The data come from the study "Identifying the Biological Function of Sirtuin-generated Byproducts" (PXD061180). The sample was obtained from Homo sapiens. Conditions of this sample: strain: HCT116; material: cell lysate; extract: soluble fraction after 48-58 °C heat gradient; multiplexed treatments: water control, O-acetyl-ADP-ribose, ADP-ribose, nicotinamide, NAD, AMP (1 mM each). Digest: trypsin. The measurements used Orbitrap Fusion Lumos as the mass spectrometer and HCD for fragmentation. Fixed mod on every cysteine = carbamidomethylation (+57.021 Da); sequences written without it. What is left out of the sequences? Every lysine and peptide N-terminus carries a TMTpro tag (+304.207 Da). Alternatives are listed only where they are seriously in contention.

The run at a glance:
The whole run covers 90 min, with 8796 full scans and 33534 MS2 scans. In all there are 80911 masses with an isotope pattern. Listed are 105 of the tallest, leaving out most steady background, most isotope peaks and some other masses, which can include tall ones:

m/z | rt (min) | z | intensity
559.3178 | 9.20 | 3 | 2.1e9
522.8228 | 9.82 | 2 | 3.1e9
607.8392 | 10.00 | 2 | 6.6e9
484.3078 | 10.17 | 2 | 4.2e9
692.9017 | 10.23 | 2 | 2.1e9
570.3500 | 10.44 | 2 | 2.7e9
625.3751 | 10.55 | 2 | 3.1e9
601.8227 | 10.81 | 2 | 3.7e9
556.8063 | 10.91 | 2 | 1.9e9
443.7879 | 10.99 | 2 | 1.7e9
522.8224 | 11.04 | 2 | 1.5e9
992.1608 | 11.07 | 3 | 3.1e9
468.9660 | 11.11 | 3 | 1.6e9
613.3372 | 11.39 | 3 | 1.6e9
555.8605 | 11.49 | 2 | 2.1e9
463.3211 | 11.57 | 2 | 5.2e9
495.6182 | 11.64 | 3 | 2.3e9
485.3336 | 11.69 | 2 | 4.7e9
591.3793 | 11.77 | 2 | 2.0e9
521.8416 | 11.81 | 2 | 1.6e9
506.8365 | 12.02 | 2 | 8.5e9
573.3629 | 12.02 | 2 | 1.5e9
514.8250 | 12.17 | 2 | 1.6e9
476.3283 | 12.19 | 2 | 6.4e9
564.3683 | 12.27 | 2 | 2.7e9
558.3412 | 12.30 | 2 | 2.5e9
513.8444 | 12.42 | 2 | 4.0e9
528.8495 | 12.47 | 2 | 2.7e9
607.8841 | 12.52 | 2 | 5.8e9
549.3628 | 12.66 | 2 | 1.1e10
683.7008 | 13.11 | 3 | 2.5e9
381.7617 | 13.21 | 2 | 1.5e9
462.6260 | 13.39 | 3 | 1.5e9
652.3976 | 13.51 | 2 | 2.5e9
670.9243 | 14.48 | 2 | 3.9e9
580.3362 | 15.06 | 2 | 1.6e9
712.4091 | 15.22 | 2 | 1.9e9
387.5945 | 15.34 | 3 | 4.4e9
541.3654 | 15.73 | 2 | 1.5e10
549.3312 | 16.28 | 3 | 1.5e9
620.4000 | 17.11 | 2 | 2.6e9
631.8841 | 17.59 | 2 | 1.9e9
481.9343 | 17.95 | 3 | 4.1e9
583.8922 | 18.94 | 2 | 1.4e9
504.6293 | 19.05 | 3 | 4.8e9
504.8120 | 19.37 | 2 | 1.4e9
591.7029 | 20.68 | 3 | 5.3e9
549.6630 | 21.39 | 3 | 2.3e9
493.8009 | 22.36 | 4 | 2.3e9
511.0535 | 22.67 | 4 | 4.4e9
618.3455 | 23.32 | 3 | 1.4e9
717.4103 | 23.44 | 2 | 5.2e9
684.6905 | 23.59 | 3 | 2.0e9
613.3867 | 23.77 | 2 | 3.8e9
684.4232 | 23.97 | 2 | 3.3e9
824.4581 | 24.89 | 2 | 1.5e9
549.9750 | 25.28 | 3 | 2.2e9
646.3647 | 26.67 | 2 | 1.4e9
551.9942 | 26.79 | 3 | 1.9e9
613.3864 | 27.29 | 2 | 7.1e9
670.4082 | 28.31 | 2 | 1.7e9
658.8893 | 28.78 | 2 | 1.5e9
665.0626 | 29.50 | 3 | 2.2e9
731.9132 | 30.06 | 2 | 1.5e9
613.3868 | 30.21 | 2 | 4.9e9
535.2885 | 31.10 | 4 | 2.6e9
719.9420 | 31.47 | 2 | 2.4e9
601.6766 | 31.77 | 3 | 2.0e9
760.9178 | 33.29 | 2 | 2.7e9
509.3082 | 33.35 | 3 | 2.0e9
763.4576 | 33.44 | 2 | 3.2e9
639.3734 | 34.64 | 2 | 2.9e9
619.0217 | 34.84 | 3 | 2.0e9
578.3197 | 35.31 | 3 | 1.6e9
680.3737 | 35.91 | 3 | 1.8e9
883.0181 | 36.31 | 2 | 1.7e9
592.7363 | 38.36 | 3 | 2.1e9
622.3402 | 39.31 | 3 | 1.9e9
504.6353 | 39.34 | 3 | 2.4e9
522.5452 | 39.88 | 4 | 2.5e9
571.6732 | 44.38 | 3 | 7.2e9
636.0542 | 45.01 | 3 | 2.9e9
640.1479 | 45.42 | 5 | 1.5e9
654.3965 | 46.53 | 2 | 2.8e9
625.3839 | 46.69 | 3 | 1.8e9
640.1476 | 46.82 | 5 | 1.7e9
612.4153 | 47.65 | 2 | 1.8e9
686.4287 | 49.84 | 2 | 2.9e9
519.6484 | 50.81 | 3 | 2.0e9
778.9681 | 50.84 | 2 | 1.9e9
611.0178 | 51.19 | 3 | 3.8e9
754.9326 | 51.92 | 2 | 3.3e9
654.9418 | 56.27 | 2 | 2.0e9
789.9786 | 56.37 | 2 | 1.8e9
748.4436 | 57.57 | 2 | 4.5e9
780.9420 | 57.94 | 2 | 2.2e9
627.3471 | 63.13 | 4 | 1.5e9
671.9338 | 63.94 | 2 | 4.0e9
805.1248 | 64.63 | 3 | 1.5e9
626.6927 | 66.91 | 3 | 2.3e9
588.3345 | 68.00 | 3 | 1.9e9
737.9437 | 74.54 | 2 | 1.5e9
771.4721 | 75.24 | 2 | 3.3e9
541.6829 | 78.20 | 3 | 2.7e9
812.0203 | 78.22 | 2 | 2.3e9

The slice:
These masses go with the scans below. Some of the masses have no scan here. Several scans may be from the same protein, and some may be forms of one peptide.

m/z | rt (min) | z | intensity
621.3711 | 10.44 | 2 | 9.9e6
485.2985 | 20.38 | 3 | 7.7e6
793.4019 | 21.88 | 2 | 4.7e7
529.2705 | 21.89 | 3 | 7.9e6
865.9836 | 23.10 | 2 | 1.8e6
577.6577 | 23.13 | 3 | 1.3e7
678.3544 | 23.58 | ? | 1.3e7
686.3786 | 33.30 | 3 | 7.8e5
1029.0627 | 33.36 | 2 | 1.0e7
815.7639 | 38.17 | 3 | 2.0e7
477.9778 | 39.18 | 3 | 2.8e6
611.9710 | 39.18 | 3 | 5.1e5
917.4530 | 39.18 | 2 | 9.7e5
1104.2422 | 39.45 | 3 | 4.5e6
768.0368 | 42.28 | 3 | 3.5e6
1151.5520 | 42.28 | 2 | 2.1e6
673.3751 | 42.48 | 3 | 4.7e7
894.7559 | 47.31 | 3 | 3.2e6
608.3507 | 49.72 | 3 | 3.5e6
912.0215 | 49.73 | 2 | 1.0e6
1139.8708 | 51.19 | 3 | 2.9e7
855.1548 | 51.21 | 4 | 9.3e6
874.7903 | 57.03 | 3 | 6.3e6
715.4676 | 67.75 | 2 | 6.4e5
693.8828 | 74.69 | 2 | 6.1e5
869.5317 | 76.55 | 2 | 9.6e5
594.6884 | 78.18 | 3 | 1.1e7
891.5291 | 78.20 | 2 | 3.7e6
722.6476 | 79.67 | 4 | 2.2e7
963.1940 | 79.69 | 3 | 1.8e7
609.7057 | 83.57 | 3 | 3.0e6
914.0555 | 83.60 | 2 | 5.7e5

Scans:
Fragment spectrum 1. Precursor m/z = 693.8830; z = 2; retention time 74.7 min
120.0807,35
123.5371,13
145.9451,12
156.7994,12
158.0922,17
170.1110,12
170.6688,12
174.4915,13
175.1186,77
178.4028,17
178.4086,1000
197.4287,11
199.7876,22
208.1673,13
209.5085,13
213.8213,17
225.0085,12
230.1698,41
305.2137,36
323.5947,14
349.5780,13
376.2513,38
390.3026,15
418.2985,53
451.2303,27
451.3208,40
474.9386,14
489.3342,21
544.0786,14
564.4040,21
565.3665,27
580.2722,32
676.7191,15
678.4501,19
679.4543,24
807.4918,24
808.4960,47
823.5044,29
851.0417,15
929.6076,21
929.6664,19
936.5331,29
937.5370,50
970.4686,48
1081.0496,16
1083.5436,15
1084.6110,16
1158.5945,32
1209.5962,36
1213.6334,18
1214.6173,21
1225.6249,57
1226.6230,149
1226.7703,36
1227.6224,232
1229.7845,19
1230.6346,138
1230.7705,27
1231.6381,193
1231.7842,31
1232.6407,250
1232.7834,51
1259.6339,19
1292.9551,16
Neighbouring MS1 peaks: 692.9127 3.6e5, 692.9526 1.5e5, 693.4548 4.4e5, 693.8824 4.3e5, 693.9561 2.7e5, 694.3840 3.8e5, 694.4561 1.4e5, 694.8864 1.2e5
Interpreted peaks: y(1) +R 175.1186, y(3) +FE 451.2303, y(4) +E 580.2722, b(1) +L 418.2985, b(2) +F 565.3665, b(3) +L 678.4501, b(4) +E 807.4918, b(5) +E 936.5331, y(1)-NH3 158.0922, a(1) 390.3026, imm. F 120.0807, intact tag 305.2137
Call: LFLEEFER
Chance of being right: 90%
Source protein: Mitochondrial cardiolipin hydrolase (PLD6, Q8N2A8)

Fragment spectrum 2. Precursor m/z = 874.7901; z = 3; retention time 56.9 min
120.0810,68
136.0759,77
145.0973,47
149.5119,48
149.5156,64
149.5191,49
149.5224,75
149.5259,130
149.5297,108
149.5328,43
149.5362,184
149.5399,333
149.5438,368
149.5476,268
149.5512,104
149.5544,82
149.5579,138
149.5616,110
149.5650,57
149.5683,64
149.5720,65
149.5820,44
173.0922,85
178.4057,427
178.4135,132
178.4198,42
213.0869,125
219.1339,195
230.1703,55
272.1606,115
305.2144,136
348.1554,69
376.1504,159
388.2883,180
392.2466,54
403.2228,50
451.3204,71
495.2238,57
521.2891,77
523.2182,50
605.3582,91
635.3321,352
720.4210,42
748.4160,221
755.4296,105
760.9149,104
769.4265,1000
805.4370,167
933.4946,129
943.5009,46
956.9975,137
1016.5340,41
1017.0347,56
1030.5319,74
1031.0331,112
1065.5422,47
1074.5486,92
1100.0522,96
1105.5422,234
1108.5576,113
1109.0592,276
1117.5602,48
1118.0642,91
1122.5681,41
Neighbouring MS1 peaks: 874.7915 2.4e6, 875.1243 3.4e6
Interpreted peaks: y(2) +TV 219.1339, b(1) +S 392.2466, b(2) +E 521.2891, b(3) +N 635.3321, b(4) +L 748.4160, b(5) +G 805.4370, b(6) +Q 933.4946, b(8) +GD 1105.5422, b(9)^2+ +K 769.4265, b(12)^2+ +PDY 956.9975, b(13)^2+ +F 1030.5319, b(15)^2+ +SS 1117.5602, y(3)-H2O 272.1606, b(9)-NH3^2+ 760.9149, b(14)-NH3^2+ 1065.5422, b(15)-H2O^2+ 1108.5576, b(15)-NH3^2+ 1109.0592, a(4) 720.4210, internal-AT-CO 145.0973, internal-AT 173.0922, internal-PD 213.0869, internal-PDY 376.1504, internal-PDYF 523.2182, internal-GDK 605.3582, imm. F 120.0810, imm. Y 136.0759, intact tag 305.2144, b(13)^2+ M+1 1031.0331, b(15)^2+ M+1 1118.0642
Call: SENLGQGDKPDYFSSVATV
Chance of being right: 99%
Source protein: Replication protein A 70 kDa DNA-binding subunit (RPA1, P27694)

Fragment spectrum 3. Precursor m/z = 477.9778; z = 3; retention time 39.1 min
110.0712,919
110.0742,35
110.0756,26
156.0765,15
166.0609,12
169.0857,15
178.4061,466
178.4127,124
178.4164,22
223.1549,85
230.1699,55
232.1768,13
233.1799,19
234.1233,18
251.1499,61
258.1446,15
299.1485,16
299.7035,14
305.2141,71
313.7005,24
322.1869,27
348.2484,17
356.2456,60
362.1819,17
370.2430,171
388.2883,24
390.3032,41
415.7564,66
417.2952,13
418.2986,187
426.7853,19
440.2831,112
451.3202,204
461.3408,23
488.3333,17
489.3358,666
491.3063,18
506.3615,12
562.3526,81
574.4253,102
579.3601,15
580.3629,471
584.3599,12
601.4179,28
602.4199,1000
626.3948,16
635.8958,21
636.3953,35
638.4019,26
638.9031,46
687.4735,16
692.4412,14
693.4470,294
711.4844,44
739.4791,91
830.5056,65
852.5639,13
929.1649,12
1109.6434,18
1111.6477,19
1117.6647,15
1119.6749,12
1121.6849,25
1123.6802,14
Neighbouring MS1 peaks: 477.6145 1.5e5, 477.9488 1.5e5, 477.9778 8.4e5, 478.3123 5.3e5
Interpreted peaks: y(1) +K 451.3202, y(2) +E 580.3629, y(3) +I 693.4470, y(4) +H 830.5056, y(4)^2+ 415.7564, b(1) +I 418.2986, b(2) +A 489.3358, b(3) +L 602.4199, b(4) +H 739.4791, b(4)^2+ 370.2430, b(5) +I 852.5639, b(5)^2+ 426.7853, b(6)^2+ +E 491.3063, y(2)-H2O 562.3526, a(1) 390.3032, a(2) 461.3408, a(3) 574.4253, a(4) 711.4844, internal-LH-CO 223.1549, internal-LH 251.1499, internal-ALH 322.1869, imm. H 110.0712, intact tag 305.2141
Call: IALHIEK
Chance of being right: 99%
Source protein: Death-inducer obliterator 1 (DIDO1, Q9BTC0)

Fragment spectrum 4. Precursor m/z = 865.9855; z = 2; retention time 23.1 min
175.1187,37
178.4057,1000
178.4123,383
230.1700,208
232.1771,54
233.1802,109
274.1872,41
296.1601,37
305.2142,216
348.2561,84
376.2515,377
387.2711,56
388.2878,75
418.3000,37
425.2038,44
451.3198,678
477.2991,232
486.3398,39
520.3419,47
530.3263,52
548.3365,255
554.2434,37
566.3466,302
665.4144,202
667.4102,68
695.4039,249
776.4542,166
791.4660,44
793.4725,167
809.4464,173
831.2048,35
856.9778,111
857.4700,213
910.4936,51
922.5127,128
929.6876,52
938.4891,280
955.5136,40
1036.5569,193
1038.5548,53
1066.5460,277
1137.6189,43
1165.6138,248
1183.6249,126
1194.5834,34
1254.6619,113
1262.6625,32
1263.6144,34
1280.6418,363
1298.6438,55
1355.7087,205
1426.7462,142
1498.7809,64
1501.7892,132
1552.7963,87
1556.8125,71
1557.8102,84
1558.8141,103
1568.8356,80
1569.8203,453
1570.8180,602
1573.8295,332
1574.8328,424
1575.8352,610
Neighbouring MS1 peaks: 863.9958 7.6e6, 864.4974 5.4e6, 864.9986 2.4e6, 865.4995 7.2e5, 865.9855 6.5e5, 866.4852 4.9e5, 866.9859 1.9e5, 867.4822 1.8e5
Interpreted peaks: y(1) +K 451.3198, y(2) +D 566.3466, y(3) +V 665.4144, y(4) +Q 793.4725, y(5) +E 922.5127, y(6) +N 1036.5569, y(7) +F 1183.6249, y(8) +A 1254.6619, y(9) +T 1355.7087, b(1) +A 376.2515, b(2) +T 477.2991, b(3) +A 548.3365, b(4) +F 695.4039, b(5) +N 809.4464, b(6) +E 938.4891, b(7) +Q 1066.5460, b(8) +V 1165.6138, b(9) +D 1280.6418, b(3)-H2O 530.3263, b(9)-NH3 1263.6144, a(1) 348.2561, a(3) 520.3419, a(4) 667.4102, a(6) 910.4936, a(7) 1038.5548, a(8) 1137.6189, p-H2O^2+ 856.9778, p-NH3^2+ 857.4700, intact tag 305.2142
Call: ATAFNEQVDK
Chance of being right: 99%
Source protein: Replication protein A 70 kDa DNA-binding subunit (RPA1, P27694)

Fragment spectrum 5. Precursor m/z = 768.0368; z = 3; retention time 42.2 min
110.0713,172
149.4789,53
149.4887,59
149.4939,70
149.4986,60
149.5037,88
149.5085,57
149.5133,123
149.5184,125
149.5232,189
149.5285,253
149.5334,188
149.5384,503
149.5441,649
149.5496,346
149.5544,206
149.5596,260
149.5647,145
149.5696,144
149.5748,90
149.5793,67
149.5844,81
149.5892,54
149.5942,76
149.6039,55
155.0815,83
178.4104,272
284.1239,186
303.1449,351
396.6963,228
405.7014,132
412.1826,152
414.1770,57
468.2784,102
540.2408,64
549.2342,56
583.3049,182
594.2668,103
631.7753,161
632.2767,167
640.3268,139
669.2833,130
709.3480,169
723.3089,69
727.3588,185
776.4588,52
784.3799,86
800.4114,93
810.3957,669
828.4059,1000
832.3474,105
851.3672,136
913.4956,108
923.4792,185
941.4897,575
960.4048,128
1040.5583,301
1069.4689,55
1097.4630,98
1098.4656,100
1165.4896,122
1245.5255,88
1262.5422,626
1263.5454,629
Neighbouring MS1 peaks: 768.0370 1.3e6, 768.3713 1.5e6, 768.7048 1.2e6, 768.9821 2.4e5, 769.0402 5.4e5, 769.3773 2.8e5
Interpreted peaks: y(2) +HF 303.1449, y(4) +YQ 594.2668, y(5) +E 723.3089, y(7) +GA 851.3672, y(10) +GEQ 1165.4896, y(11) +P 1262.5422, y(11)^2+ 631.7753, b(1) +Y 468.2784, b(2) +D 583.3049, b(3) +G 640.3268, b(4) +S 727.3588, b(5) +T 828.4059, b(6) +I 941.4897, b(7) +V 1040.5583, y(3)-NH3 414.1770, y(11)-NH3 1245.5255, b(4)-H2O 709.3480, b(5)-H2O 810.3957, b(6)-H2O 923.4792, a(5) 800.4114, a(6) 913.4956, internal-PG 155.0815, internal-PGE 284.1239, internal-PGEQ 412.1826, internal-PGEQGA 540.2408, imm. H 110.0713, y(11)^2+ M+1 632.2767, y(11) M+1 1263.5454
Call: YDGSTIVPGEQGAEYQHF
Chance of being right: 99%
Source protein: Coactosin-like protein (COTL1, Q14019)

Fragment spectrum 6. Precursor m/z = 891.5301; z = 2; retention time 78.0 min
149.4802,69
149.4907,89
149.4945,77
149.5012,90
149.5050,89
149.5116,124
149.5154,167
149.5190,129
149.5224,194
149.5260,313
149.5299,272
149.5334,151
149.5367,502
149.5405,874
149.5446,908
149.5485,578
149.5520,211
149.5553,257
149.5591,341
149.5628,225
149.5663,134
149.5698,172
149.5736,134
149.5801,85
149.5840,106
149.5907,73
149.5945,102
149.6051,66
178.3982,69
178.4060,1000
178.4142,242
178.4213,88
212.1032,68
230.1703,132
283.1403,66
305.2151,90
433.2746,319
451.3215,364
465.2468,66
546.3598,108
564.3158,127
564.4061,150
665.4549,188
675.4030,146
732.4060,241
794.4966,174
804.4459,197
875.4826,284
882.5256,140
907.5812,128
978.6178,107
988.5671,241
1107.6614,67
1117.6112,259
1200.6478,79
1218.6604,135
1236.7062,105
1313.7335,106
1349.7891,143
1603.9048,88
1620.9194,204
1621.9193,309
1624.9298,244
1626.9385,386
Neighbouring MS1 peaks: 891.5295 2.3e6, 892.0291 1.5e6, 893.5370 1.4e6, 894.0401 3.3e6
Interpreted peaks: y(1) +K 451.3215, y(2) +L 564.4061, y(3) +T 665.4549, y(4) +E 794.4966, y(5) +L 907.5812, y(6) +A 978.6178, y(7) +E 1107.6614, y(8) +E 1236.7062, y(9) +L 1349.7891, b(1) +Q 433.2746, b(2) +L 546.3598, b(3) +E 675.4030, b(4) +E 804.4459, b(5) +A 875.4826, b(6) +L 988.5671, b(7) +E 1117.6112, b(8) +T 1218.6604, b(8)-H2O 1200.6478, b(9)-H2O 1313.7335, p-H2O^2+ 882.5256, intact tag 305.2151
Call: QLEEALETLK
Chance of being right: 99%
Source protein: Protein bicaudal D homolog 2 (BICD2, Q8TD16) (or a close relative)

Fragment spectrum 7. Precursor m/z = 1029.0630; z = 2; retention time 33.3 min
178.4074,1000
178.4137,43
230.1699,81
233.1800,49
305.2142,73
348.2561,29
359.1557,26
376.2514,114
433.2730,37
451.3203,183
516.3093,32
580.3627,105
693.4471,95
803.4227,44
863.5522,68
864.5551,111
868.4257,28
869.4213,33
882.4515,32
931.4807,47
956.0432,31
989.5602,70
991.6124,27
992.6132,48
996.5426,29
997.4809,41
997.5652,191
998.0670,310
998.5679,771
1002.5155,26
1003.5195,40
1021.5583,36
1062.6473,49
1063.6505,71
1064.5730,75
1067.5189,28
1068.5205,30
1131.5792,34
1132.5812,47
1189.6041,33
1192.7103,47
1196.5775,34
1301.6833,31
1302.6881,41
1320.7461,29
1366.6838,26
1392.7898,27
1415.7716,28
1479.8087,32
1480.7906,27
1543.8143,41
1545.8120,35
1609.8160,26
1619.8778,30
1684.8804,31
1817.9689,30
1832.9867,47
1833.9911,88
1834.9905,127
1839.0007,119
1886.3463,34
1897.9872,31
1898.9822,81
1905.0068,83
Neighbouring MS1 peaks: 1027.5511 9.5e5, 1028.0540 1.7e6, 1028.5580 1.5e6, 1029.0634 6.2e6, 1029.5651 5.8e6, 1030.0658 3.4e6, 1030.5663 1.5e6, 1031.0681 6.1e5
Interpreted peaks: y(1) +K 451.3203, y(2) +E 580.3627, y(3) +L 693.4471, y(5) +GL 863.5522, y(6) +Q 991.6124, y(7) +A 1062.6473, b(1) +A 376.2514, b(2) +G 433.2730, b(3)-CH4SO 516.3093, b(6)-CH4SO 803.4227, b(7)-CH4SO 931.4807, b(8)-CH4SO 1002.5155, a(1) 348.2561, intact tag 305.2142
Call: AGM(ox)SAEQAQGLLEK
Chance of being right: 90%
Source protein: Glutathione S-transferase kappa 1 (GSTK1, Q9Y2Q3)

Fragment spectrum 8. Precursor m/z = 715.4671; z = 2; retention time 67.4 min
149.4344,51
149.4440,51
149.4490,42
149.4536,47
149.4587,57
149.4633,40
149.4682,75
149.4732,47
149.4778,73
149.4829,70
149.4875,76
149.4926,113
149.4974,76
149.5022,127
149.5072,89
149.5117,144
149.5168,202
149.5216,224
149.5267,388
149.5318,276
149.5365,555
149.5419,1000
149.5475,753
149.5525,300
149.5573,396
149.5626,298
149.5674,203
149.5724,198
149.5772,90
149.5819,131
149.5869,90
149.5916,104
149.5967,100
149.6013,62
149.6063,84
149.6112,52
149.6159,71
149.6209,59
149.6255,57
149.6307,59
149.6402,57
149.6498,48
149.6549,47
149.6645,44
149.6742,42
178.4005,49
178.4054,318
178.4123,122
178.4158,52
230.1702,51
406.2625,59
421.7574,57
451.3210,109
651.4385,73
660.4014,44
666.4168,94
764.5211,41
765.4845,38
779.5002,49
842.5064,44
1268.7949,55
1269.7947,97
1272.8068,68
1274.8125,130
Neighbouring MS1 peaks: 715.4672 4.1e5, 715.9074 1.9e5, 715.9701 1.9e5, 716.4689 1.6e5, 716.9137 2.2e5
Interpreted peaks: y(1) +K 451.3210, y(3) +TV 651.4385, y(4) +L 764.5211, b(1) +T 406.2625, b(3) +FL 666.4168, b(4) +L 779.5002
Call: TFLLTVK
Chance of being right: 90%
Source protein: Nucleolus and neural progenitor protein (NEPRO, Q6NW34)

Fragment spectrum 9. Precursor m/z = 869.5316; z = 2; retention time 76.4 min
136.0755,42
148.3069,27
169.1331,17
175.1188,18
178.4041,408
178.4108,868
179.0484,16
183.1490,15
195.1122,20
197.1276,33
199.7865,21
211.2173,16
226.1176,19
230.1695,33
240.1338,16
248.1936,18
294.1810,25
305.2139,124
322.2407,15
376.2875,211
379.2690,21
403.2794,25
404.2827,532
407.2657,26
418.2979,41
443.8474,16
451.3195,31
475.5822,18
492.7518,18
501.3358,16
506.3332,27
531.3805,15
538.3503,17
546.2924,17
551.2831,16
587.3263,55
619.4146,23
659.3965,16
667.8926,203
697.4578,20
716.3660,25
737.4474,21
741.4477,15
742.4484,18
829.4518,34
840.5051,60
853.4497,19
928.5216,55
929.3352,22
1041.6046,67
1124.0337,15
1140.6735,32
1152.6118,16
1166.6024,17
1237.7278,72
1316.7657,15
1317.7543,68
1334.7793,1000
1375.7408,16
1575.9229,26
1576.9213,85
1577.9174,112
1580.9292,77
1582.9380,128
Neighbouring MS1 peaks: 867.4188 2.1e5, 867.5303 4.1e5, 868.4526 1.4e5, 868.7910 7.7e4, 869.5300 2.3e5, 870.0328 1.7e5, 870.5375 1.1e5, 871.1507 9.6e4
Interpreted peaks: y(1) +R 175.1188, y(5) 587.3263, y(6) +E 716.3660, y(7) +L 829.4518, y(8) +V 928.5216, y(9) +I 1041.6046, y(10) +V 1140.6735, y(11) +P 1237.7278, y(12) +P 1334.7793, y(12)^2+ 667.8926, b(1) +V 404.2827, b(2) +P 501.3358, b(4) +PV 697.4578, y(12)-H2O 1316.7657, y(12)-NH3 1317.7543, a(1) 376.2875, internal-PV-CO 169.1331, internal-PP 195.1122, internal-PV 197.1276, internal-PPV 294.1810, internal-PPVI 407.2657, internal-PPVIV 506.3332, internal-PPVIVL 619.4146, intact tag 305.2139
Call: VPPVIVLENQGLR
Chance of being right: 99%
Source protein: ER membrane protein complex subunit 9 (EMC9, Q9Y3B6)

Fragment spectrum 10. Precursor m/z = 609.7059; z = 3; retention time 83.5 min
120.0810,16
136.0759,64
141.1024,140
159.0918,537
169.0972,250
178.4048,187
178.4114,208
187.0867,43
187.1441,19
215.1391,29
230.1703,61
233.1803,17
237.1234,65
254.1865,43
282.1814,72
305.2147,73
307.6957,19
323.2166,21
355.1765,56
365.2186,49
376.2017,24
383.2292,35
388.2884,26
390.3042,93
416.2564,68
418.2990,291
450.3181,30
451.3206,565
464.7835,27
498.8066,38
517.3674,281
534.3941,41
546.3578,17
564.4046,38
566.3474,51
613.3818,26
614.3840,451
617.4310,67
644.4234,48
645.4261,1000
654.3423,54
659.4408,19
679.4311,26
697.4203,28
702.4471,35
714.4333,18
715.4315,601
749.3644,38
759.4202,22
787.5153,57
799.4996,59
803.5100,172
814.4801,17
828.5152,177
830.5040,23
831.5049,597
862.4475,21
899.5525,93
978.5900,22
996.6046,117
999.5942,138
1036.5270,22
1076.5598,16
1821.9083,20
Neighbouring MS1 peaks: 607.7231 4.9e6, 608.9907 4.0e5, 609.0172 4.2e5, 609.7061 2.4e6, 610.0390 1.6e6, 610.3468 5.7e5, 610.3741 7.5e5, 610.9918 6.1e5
Interpreted peaks: y(1) +K 451.3206, y(2) +Y 614.3840, y(2)^2+ 307.6957, y(3) +T 715.4315, y(4) +I 828.5152, y(5) +A 899.5525, y(6) +P 996.6046, y(6)^2+ 498.8066, b(1) +I 418.2990, b(2) +V 517.3674, b(3) +Q 645.4261, b(4) +W 831.5049, b(6) +PA 999.5942, y(3)-H2O 697.4203, y(6)-H2O 978.5900, b(4)-NH3 814.4801, a(1) 390.3042, a(3) 617.4310, a(4) 803.5100, internal-PA-CO 141.1024, internal-PA 169.0972, internal-IT-CO 187.1441, internal-IT 215.1391, internal-PAI 282.1814, internal-WPA 355.1765, internal-PAIT 383.2292, imm. Y 136.0759, imm. W 159.0918, intact tag 305.2147
Call: IVQWPAITYK
Chance of being right: 99%
Source protein: Lysine-specific demethylase 3A (KDM3A, Q9Y4C1)

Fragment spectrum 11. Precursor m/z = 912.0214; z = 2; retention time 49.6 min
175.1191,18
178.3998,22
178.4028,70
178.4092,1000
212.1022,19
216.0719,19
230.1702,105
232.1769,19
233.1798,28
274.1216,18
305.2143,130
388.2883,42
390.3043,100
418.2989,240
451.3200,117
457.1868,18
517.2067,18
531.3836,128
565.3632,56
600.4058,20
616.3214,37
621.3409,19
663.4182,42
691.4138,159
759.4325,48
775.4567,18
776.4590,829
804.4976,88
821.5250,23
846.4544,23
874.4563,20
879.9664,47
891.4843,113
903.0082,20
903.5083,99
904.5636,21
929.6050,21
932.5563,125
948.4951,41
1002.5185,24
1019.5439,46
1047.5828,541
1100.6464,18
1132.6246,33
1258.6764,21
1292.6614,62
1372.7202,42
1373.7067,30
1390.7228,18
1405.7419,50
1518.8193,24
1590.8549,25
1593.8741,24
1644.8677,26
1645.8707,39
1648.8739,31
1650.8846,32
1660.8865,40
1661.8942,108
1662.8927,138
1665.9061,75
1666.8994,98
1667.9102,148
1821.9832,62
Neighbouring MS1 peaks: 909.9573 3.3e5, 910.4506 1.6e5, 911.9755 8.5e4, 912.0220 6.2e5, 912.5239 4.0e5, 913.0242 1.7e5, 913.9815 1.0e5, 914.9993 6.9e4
Interpreted peaks: y(1) +K 451.3200, y(2) +N 565.3632, y(4) +PN 776.4590, y(5) +D 891.4843, y(6) +Q 1019.5439, y(7) +L 1132.6246, y(8) +C 1292.6614, y(9) +L 1405.7419, b(1) +L 418.2989, b(2) +L 531.3836, b(3) +C 691.4138, b(4) +L 804.4976, b(5) +Q 932.5563, b(6) +D 1047.5828, b(8) +PN 1258.6764, b(9) +N 1372.7202, y(4)-NH3 759.4325, y(5)-NH3 874.4563, y(6)-NH3 1002.5185, a(1) 390.3043, a(3) 663.4182, a(5) 904.5636, p-H2O^2+ 903.0082, p-NH3^2+ 903.5083, internal-PN 212.1022, internal-LC 274.1216, internal-CLQD 517.2067, intact tag 305.2143
Call: LLCLQDPNNK
Chance of being right: 99%
Source protein: Lysine-specific demethylase 3A (KDM3A, Q9Y4C1)

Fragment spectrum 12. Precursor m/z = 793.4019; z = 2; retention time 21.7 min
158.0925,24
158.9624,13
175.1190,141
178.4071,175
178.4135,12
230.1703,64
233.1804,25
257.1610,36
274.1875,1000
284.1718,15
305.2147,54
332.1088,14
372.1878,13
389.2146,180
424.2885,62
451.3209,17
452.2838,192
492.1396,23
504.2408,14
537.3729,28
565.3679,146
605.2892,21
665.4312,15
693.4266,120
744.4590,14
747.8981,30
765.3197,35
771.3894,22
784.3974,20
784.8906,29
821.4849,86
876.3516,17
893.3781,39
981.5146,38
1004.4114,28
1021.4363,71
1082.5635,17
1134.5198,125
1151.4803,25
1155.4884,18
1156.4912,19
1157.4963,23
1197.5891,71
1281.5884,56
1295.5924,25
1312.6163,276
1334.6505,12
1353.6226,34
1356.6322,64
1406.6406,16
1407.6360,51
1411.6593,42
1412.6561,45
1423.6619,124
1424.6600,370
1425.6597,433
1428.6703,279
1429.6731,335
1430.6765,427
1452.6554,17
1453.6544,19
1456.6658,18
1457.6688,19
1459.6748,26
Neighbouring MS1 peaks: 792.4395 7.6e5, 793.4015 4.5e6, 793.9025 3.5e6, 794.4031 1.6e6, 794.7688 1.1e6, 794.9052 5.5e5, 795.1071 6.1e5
Interpreted peaks: y(1) +R 175.1190, y(2) +V 274.1875, y(3) +D 389.2146, y(4) +D 504.2408, y(5) +T 605.2892, y(6) +C 765.3197, y(7) +Q 893.3781, y(8) +Q 1021.4363, y(9) +I 1134.5198, b(1) +F 452.2838, b(2) +I 565.3679, b(3) +Q 693.4266, b(4) +Q 821.4849, b(5) +C 981.5146, b(6) +T 1082.5635, b(7) +D 1197.5891, b(8) +D 1312.6163, y(1)-NH3 158.0925, y(2)-NH3 257.1610, y(3)-NH3 372.1878, y(7)-NH3 876.3516, y(8)-NH3 1004.4114, b(8)-NH3 1295.5924, a(1) 424.2885, a(2) 537.3729, a(3) 665.4312, p-H2O^2+ 784.3974, p-NH3^2+ 784.8906, internal-TDD 332.1088, internal-CTDD 492.1396, intact tag 305.2147
Call: FIQQCTDDVR
Chance of being right: 99%
Source protein: Coactosin-like protein (COTL1, Q14019)

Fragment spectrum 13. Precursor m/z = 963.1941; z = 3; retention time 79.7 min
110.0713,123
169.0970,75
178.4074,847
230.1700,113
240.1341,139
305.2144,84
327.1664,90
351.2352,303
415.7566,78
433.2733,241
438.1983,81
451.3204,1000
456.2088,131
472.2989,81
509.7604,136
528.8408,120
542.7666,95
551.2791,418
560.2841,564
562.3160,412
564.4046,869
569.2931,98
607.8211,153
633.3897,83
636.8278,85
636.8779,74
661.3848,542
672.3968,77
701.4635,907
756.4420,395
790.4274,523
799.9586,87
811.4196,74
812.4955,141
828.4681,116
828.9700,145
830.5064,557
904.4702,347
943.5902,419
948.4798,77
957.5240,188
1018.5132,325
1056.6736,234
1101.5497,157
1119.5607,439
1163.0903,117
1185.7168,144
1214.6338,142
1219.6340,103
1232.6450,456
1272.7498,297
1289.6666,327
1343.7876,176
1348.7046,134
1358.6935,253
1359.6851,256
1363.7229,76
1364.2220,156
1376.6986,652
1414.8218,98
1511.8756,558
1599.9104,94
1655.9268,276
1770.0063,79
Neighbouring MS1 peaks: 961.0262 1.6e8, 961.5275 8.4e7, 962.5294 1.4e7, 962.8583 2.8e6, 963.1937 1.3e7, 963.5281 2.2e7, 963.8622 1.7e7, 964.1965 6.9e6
Interpreted peaks: y(1) +K 451.3204, y(2) +L 564.4046, y(3) +H 701.4635, y(3)^2+ 351.2352, y(4) +E 830.5064, y(4)^2+ 415.7566, y(5) +L 943.5902, y(5)^2+ 472.2989, y(6) +L 1056.6736, y(6)^2+ 528.8408, y(7) +E 1185.7168, y(8) +S 1272.7498, y(8)^2+ 636.8779, y(9) +A 1343.7876, y(9)^2+ 672.3968, y(10) +A 1414.8218, y(11) +P 1511.8756, y(11)^2+ 756.4420, y(12)^2+ +S 799.9586, y(13) +G 1655.9268, y(13)^2+ 828.4681, b(1) +Q 433.2733, b(2) +E 562.3160, b(3) +V 661.3848, b(4) +E 790.4274, b(5) +N 904.4702, b(6) +N 1018.5132, b(7) +T 1119.5607, b(8) +L 1232.6450, b(9) +G 1289.6666, b(10) +S 1376.6986, y(4)-H2O 812.4955, y(20)-NH3^2+ 1219.6340, b(7)-H2O 1101.5497, b(8)-H2O 1214.6338, b(10)-H2O 1358.6935, a(3) 633.3897, a(10) 1348.7046, p-NH3^3+ 957.5240, internal-PA 169.0970, internal-PAA 240.1341, internal-SPAA 327.1664, internal-PAASE 456.2088, internal-PAASEL 569.2931, imm. H 110.0713, intact tag 305.2144, y(13)^2+ M+1 828.9700, b(10)-H2O M+1 1359.6851
Call: QEVENNTLGSPAASELLEHLK
Chance of being right: 99%
Source protein: Lariat debranching enzyme (DBR1, Q9UK59)

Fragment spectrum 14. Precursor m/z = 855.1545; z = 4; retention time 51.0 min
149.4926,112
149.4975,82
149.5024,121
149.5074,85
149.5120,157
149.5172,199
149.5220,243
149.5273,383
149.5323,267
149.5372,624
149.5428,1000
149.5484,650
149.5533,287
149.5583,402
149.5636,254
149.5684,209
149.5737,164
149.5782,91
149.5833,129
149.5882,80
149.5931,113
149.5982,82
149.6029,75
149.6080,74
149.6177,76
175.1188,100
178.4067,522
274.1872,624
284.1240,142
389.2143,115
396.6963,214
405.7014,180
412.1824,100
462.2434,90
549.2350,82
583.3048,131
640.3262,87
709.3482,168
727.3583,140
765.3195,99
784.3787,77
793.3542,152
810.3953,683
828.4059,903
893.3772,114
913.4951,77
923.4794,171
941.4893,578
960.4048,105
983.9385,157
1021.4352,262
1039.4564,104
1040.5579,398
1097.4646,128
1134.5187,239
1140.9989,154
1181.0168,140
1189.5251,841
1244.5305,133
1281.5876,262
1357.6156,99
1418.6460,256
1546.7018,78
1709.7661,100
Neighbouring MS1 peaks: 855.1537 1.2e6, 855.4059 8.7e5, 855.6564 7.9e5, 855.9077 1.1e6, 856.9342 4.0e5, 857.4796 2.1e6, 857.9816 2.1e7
Compared with scan 5, this peptide measures about 1115.50 Da heavier. Shared peaks include scan 5's b(2), b(3), b(4), b(5), b(6) and b(7). Moved by the same mass, divided by the ion's charge: that scan's y(2) to 1418.6460 (y(11) here), y(4) to 1709.7661 (y(13) here), y(11)^2+ to 1189.5251 (y(20)^2+ here).
Interpreted peaks: y(1) +R 175.1188, y(2) +V 274.1872, y(3) +D 389.2143, y(6) +CTD 765.3195, y(7) +Q 893.3772, y(8) +Q 1021.4352, y(9) +I 1134.5187, y(10) +F 1281.5876, y(11) +H 1418.6460, y(12) +Q 1546.7018, y(13) +Y 1709.7661, y(16)^2+ +GAE 983.9385, y(19)^2+ +GEQ 1140.9989, y(20)^2+ +P 1189.5251, y(20)^3+ 793.3542, b(2) +YD 583.3048, b(3) +G 640.3262, b(4) +S 727.3583, b(5) +T 828.4059, b(6) +I 941.4893, b(7) +V 1040.5579, y(17)-NH3^2+ 1039.4564, y(20)-NH3^2+ 1181.0168, b(4)-H2O 709.3482, b(5)-H2O 810.3953, b(6)-H2O 923.4794, a(6) 913.4951, internal-PGE 284.1240, internal-PGEQ 412.1824
Call: YDGSTIVPGEQGAEYQHFIQQCTDDVR
Chance of being right: 99%
Source protein: Coactosin-like protein (COTL1, Q14019)

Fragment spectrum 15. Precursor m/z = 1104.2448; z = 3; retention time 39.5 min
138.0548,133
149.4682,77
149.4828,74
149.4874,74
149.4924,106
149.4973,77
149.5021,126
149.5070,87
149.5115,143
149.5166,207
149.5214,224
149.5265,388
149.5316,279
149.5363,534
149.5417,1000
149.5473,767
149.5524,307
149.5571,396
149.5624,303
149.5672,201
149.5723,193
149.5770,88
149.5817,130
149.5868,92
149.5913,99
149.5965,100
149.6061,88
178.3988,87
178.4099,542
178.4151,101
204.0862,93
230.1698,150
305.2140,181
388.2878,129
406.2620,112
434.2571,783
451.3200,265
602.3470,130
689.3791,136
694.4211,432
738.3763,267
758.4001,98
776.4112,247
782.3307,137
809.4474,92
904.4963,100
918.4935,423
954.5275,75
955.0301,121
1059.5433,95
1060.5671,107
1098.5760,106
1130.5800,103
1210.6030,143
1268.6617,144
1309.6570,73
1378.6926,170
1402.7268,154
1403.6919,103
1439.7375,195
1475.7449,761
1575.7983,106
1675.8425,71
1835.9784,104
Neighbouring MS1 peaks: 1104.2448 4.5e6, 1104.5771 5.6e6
Interpreted peaks: y(1) +K 451.3200, y(3) +GW 694.4211, y(4) +D 809.4474, y(8) 1210.6030, y(10) +PA 1378.6926, y(11) +P 1475.7449, y(11)^2+ 738.3763, y(12)^2+ +K 954.5275, b(1) +E 434.2571, b(3) +PA 602.3470, b(4) +S 689.3791, b(5) +S 776.4112, b(7) +PW 1059.5433, b(8) +A 1130.5800, b(12) 1835.9784, b(12)^2+ 918.4935, b(5)-H2O 758.4001, a(1) 406.2620, p-NH3^3+ 1098.5760, intact tag 305.2140, y(12)^2+ M+1 955.0301
Call: EPASSPWASGEKPPAGSEQDGWK
Chance of being right: 99%
Source protein: Death-inducer obliterator 1 (DIDO1, Q9BTC0)

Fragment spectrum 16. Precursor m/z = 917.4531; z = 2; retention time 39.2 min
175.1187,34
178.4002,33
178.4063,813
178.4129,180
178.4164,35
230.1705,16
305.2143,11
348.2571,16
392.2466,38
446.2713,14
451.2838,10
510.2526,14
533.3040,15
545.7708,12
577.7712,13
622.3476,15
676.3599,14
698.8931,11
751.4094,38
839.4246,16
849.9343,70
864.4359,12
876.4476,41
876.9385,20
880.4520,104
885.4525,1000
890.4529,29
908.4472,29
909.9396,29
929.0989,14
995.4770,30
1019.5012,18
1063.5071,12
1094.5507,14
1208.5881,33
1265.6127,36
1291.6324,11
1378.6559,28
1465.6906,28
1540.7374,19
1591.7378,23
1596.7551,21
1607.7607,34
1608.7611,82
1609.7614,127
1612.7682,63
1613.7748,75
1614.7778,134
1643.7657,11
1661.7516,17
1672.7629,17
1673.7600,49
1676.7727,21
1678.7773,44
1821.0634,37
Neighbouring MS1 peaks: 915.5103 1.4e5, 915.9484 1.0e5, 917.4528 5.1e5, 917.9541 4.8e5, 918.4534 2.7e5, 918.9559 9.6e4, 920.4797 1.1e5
Interpreted peaks: y(1) +R 175.1187, y(4) +SLA 446.2713, y(5) +S 533.3040, y(7) +AF 751.4094, y(8) +E 880.4520, y(9) +D 995.4770, y(10) +V 1094.5507, y(11) +N 1208.5881, b(1) +S 392.2466, b(5) 839.4246, y(12)-CH4SO 1291.6324, y(13)-CH4SO 1378.6559, b(4)-CH4SO 676.3599, b(6)-CH4SO 890.4529, b(7)-CH4SO 1019.5012, a(2) 451.2838, p-CH4SO^2+ 885.4525, p-H2O^2+ 908.4472, intact tag 305.2143
Call: SSM(ox)NVDEAFSSLAR
Chance of being right: 90%
Source protein: Ras-related protein Rab-13 (RAB13, P51153)

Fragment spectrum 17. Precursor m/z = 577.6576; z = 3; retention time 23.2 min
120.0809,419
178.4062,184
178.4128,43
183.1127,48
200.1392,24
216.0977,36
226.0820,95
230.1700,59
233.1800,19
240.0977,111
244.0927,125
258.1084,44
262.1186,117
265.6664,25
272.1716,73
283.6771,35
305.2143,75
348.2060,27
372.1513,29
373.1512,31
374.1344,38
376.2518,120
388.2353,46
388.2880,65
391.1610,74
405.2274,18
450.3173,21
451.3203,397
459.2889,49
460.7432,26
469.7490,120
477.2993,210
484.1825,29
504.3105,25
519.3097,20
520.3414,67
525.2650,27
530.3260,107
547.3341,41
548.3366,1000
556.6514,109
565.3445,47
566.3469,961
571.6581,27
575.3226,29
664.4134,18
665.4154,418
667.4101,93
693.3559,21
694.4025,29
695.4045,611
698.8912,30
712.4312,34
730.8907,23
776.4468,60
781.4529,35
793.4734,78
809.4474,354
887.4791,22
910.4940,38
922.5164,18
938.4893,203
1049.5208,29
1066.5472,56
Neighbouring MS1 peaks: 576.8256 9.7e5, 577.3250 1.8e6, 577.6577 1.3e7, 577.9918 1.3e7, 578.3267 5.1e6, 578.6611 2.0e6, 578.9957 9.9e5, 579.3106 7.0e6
Same neutral mass as scan 4, in a different charge state and at about the same time. Recurring here: scan 4's b(5), b(6), b(7), y(1), y(2), y(3), y(4) and y(5).
Interpreted peaks: y(1) +K 451.3203, y(2) +D 566.3469, y(2)^2+ 283.6771, y(3) +V 665.4154, y(4) +Q 793.4734, y(5) +E 922.5164, b(1) +A 376.2518, b(2) +T 477.2993, b(3) +A 548.3366, b(4) +F 695.4045, b(5) +N 809.4474, b(6) +E 938.4893, b(7) +Q 1066.5472, y(4)-NH3 776.4468, y(4)-H2O^2+ 388.2353, b(2)-H2O 459.2889, b(3)-H2O 530.3260, b(7)-NH3 1049.5208, a(3) 520.3414, a(4) 667.4101, a(5) 781.4529, a(6) 910.4940, p-H2O^3+ 571.6581, internal-NE-CO 216.0977, internal-NE-H2O 226.0820, internal-EQ-H2O 240.0977, internal-NE 244.0927, internal-EQ 258.1084, internal-FN 262.1186, internal-NEQ 372.1513, internal-FNE-H2O 373.1512, internal-FNE 391.1610, imm. F 120.0809, intact tag 305.2143
Call: ATAFNEQVDK
Chance of being right: 99%
Source protein: Replication protein A 70 kDa DNA-binding subunit (RPA1, P27694)

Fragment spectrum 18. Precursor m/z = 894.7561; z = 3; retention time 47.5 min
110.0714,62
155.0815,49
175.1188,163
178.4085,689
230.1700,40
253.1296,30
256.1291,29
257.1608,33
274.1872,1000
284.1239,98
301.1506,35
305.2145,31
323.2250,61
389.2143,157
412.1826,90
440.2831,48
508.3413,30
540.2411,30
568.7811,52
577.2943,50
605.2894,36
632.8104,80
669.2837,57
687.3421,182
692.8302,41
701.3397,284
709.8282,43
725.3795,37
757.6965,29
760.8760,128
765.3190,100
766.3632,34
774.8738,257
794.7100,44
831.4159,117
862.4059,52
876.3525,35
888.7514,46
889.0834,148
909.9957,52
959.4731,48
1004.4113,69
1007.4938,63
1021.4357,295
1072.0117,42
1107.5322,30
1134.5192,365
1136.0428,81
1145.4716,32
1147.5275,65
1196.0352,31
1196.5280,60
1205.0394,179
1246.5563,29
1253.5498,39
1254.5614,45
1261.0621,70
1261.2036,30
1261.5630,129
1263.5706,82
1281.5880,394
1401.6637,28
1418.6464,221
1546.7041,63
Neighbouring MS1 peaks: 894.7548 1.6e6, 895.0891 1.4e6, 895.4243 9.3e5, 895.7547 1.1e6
Compared with scan 14, the neutral mass is about 735.34 Da lighter. The peaks in common include scan 14's y(2), y(3), y(6), y(8), y(9), y(10), y(11) and y(12).
Interpreted peaks: y(1) +R 175.1188, y(2) +V 274.1872, y(3) +D 389.2143, y(5) +TD 605.2894, y(6) +C 765.3190, y(8) +QQ 1021.4357, y(9) +I 1134.5192, y(10) +F 1281.5880, y(11) +H 1418.6464, y(11)^2+ 709.8282, y(12) +Q 1546.7041, b(10) 1401.6637, b(10)^2+ 701.3397, b(11)^2+ +F 774.8738, b(12)^2+ +I 831.4159, b(14)^2+ +QQ 959.4731, b(17)^2+ +CTD 1147.5275, b(18)^2+ +D 1205.0394, y(2)-NH3 257.1608, y(7)-NH3 876.3525, y(8)-NH3 1004.4113, y(10)-H2O 1263.5706, b(10)-NH3^2+ 692.8302, b(11)-NH3^2+ 766.3632, b(18)-H2O^2+ 1196.0352, b(18)-NH3^2+ 1196.5280, p-H2O^3+ 888.7514, p-NH3^3+ 889.0834, imm. H 110.0714, intact tag 305.2145
Call: PGEQGAEYQHFIQQCTDDVR
Chance of being right: 99%
Source protein: Coactosin-like protein (COTL1, Q14019)

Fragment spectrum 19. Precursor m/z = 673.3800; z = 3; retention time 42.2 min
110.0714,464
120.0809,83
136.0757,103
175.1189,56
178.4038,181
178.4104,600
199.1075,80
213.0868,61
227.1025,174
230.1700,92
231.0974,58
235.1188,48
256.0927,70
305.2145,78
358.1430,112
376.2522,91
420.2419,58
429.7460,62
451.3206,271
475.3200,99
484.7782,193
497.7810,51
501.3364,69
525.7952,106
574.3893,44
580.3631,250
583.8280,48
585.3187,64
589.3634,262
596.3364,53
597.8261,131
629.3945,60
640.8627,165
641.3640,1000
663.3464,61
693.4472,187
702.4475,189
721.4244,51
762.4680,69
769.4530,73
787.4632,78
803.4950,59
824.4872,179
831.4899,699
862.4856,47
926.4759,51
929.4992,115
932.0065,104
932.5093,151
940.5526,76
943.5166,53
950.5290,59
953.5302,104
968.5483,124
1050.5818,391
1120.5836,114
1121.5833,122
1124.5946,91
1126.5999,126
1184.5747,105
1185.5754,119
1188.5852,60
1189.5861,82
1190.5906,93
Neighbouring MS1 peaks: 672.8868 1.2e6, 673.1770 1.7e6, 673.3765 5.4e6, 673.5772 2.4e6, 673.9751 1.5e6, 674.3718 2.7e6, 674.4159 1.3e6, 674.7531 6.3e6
Interpreted peaks: y(1) +K 451.3206, y(2) +E 580.3631, y(3) +L 693.4472, y(4) +M 824.4872, y(5) +E 953.5302, y(6) +P 1050.5818, y(6)^2+ 525.7952, b(1) +A 376.2522, b(2) +V 475.3200, b(3) +N 589.3634, b(4) +L 702.4475, b(5) +E 831.4899, b(6) +H 968.5483, b(6)^2+ 484.7782, b(8)^2+ +PE 597.8261, b(9)^2+ +M 663.3464, y(7)-H2O^2+ 585.3187, a(5) 803.4950, a(6) 940.5526, internal-PE-CO 199.1075, internal-PE 227.1025, internal-HP 235.1188, internal-PEM 358.1430, imm. H 110.0714, intact tag 305.2145
Call: AVNLEHPEMLEK
Chance of being right: 99%
Source protein: Glutathione S-transferase kappa 1 (GSTK1, Q9Y2Q3)

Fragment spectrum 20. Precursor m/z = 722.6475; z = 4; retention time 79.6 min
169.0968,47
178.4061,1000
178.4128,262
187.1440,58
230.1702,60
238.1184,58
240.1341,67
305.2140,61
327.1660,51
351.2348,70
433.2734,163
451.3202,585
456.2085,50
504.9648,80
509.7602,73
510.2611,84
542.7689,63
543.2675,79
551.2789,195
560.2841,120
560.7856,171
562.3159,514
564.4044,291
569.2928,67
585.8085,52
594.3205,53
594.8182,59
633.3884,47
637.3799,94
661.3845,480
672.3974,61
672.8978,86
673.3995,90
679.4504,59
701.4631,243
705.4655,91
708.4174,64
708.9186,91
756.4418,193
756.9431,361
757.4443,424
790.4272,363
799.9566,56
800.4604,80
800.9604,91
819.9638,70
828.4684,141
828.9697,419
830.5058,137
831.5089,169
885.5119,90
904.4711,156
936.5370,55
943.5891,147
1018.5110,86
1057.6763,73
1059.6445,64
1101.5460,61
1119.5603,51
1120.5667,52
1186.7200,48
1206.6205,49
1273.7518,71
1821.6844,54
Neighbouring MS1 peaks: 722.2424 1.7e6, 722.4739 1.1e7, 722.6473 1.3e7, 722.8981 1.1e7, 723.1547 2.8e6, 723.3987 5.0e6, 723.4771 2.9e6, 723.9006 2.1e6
The same neutral mass as scan 13, at another charge and at about the same time. Shared peaks include that scan's y(3), y(3)^2+, y(4), y(5), y(9)^2+, y(11)^2+, y(12)^2+ and y(13)^2+.
Interpreted peaks: y(1) +K 451.3202, y(2) +L 564.4044, y(3) +H 701.4631, y(3)^2+ 351.2348, y(4) +E 830.5058, y(5) +L 943.5891, y(9)^2+ 672.3974, y(11)^2+ +PA 756.4418, y(12)^2+ +S 799.9566, y(13)^2+ +G 828.4684, b(1) +Q 433.2734, b(2) +E 562.3159, b(3) +V 661.3845, b(4) +E 790.4272, b(5) +N 904.4711, b(6) +N 1018.5110, b(7) +T 1119.5603, b(7)-H2O 1101.5460, a(3) 633.3884, internal-PA 169.0968, internal-PAA 240.1341, internal-SPAA 327.1660, internal-PAASE 456.2085, internal-PAASEL 569.2928, intact tag 305.2140, y(9)^2+ M+1 672.8978, y(9)^2+ M+2 673.3995, y(12)^2+ M+1 800.4604, y(12)^2+ M+2 800.9604, b(7) M+1 1120.5667
Call: QEVENNTLGSPAASELLEHLK
Chance of being right: 99%
Source protein: Lariat debranching enzyme (DBR1, Q9UK59)

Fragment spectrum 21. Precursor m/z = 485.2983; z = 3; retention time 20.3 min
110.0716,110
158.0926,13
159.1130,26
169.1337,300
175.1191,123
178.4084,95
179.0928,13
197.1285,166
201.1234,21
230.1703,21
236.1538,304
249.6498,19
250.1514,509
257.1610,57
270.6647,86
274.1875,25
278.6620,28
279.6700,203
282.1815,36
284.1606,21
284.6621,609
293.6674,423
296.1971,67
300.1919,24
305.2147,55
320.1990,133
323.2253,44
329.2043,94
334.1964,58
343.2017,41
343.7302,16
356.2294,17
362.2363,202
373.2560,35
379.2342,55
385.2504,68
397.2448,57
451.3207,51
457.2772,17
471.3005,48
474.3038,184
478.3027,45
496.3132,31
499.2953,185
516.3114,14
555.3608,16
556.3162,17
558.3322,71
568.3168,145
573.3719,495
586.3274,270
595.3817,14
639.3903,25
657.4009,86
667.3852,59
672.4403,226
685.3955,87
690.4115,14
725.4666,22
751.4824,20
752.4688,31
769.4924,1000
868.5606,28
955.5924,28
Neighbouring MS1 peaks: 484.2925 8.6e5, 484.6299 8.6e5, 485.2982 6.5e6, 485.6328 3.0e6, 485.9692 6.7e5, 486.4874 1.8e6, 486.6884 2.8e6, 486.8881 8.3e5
Interpreted peaks: y(1) +R 175.1191, y(2) +V 274.1875, y(3) +V 373.2560, y(4) +T 474.3038, y(5) +V 573.3719, y(6) +V 672.4403, y(7) +P 769.4924, y(7)^2+ 385.2504, y(8) +V 868.5606, y(9) +S 955.5924, y(9)^2+ 478.3027, b(1) +G 362.2363, b(2) +H 499.2953, b(2)^2+ 250.1514, b(3) +S 586.3274, b(3)^2+ 293.6674, b(4) +V 685.3955, b(4)^2+ 343.2017, y(1)-NH3 158.0926, y(2)-NH3 257.1610, y(3)-NH3 356.2294, y(4)-NH3 457.2772, y(5)-H2O 555.3608, y(7)-H2O 751.4824, y(7)-NH3 752.4688, b(3)-H2O 568.3168, b(3)-H2O^2+ 284.6621, b(4)-H2O 667.3852, b(4)-H2O^2+ 334.1964, a(2) 471.3005, a(3) 558.3322, a(4) 657.4009, internal-VP-CO 169.1337, internal-VP 197.1285, internal-VT 201.1234, internal-VVT-H2O 282.1815, internal-SVP 284.1606, internal-VPV 296.1971, internal-VVT 300.1919, internal-PVVT 397.2448, internal-PVVTV 496.3132, internal-PVVTVV 595.3817, imm. H 110.0716, intact tag 305.2147
Call: GHSVPVVTVVR
Chance of being right: 99%
Source protein: Protein HTATIP2 (HTATIP2, Q9BUP3)

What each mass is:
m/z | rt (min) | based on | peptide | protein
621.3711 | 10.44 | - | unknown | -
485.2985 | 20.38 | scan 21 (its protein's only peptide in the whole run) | GHSVPVVTVVR | HTATIP2 (rests on one peptide)
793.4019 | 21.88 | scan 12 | FIQQCTDDVR | COTL1
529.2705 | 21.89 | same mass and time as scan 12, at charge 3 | FIQQCTDDVR | COTL1
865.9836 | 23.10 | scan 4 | ATAFNEQVDK | RPA1
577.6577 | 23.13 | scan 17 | ATAFNEQVDK | RPA1
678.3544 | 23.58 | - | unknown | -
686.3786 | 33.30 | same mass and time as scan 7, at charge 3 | AGM(ox)SAEQAQGLLEK | GSTK1
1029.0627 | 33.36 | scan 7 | AGM(ox)SAEQAQGLLEK | GSTK1
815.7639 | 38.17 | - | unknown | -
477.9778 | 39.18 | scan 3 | IALHIEK | DIDO1
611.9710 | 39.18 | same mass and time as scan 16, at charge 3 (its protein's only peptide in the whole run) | SSM(ox)NVDEAFSSLAR | RAB13 (rests on one peptide)
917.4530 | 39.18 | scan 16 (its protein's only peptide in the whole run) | SSM(ox)NVDEAFSSLAR | RAB13 (rests on one peptide)
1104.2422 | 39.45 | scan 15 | EPASSPWASGEKPPAGSEQDGWK | DIDO1
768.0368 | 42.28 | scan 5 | YDGSTIVPGEQGAEYQHF | COTL1
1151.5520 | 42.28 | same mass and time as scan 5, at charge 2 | YDGSTIVPGEQGAEYQHF | COTL1
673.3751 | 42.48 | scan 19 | AVNLEHPEMLEK | GSTK1
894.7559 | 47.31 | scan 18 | PGEQGAEYQHFIQQCTDDVR | COTL1
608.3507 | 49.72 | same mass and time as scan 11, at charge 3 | LLCLQDPNNK | KDM3A
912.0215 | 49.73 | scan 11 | LLCLQDPNNK | KDM3A
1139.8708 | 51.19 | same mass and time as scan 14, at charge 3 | YDGSTIVPGEQGAEYQHFIQQCTDDVR | COTL1
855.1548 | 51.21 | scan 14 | YDGSTIVPGEQGAEYQHFIQQCTDDVR | COTL1
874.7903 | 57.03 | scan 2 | SENLGQGDKPDYFSSVATV | RPA1
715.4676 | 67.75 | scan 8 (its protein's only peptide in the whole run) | TFLLTVK | NEPRO (rests on one peptide)
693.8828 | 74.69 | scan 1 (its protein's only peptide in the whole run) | LFLEEFER | PLD6 (rests on one peptide)
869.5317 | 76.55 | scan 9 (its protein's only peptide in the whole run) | VPPVIVLENQGLR | EMC9 (rests on one peptide)
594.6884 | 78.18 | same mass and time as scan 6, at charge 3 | QLEEALETLK | BICD2 (or a close relative)
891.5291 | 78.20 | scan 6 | QLEEALETLK | BICD2 (or a close relative)
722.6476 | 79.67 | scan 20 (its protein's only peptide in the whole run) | QEVENNTLGSPAASELLEHLK | DBR1 (rests on one peptide)
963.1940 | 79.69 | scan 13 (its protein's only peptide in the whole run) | QEVENNTLGSPAASELLEHLK | DBR1 (rests on one peptide)
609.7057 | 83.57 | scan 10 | IVQWPAITYK | KDM3A
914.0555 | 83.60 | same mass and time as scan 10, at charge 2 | IVQWPAITYK | KDM3A

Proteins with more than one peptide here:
- Scans 2, 4 and 17: 2 peptides of Replication protein A 70 kDa DNA-binding subunit (RPA1, P27694). These scans cover residues 235-244 and 450-468 of its 616 residues.
- Scans 3 and 15: 2 peptides of Death-inducer obliterator 1 (DIDO1, Q9BTC0). These scans cover residues 702-708 and 1613-1635 of its 2240 residues.
- Scans 5, 12, 14 and 18: 4 peptides of Coactosin-like protein (COTL1, Q14019). These scans cover residues 31-57 of its 142 residues.
- Scans 7 and 19: 2 peptides of Glutathione S-transferase kappa 1 (GSTK1, Q9Y2Q3). These scans cover residues 105-116 and 145-158 of its 226 residues.
- Scans 10 and 11: 2 peptides of Lysine-specific demethylase 3A (KDM3A, Q9Y4C1). These scans cover residues 108-117 and 951-960 of its 1321 residues.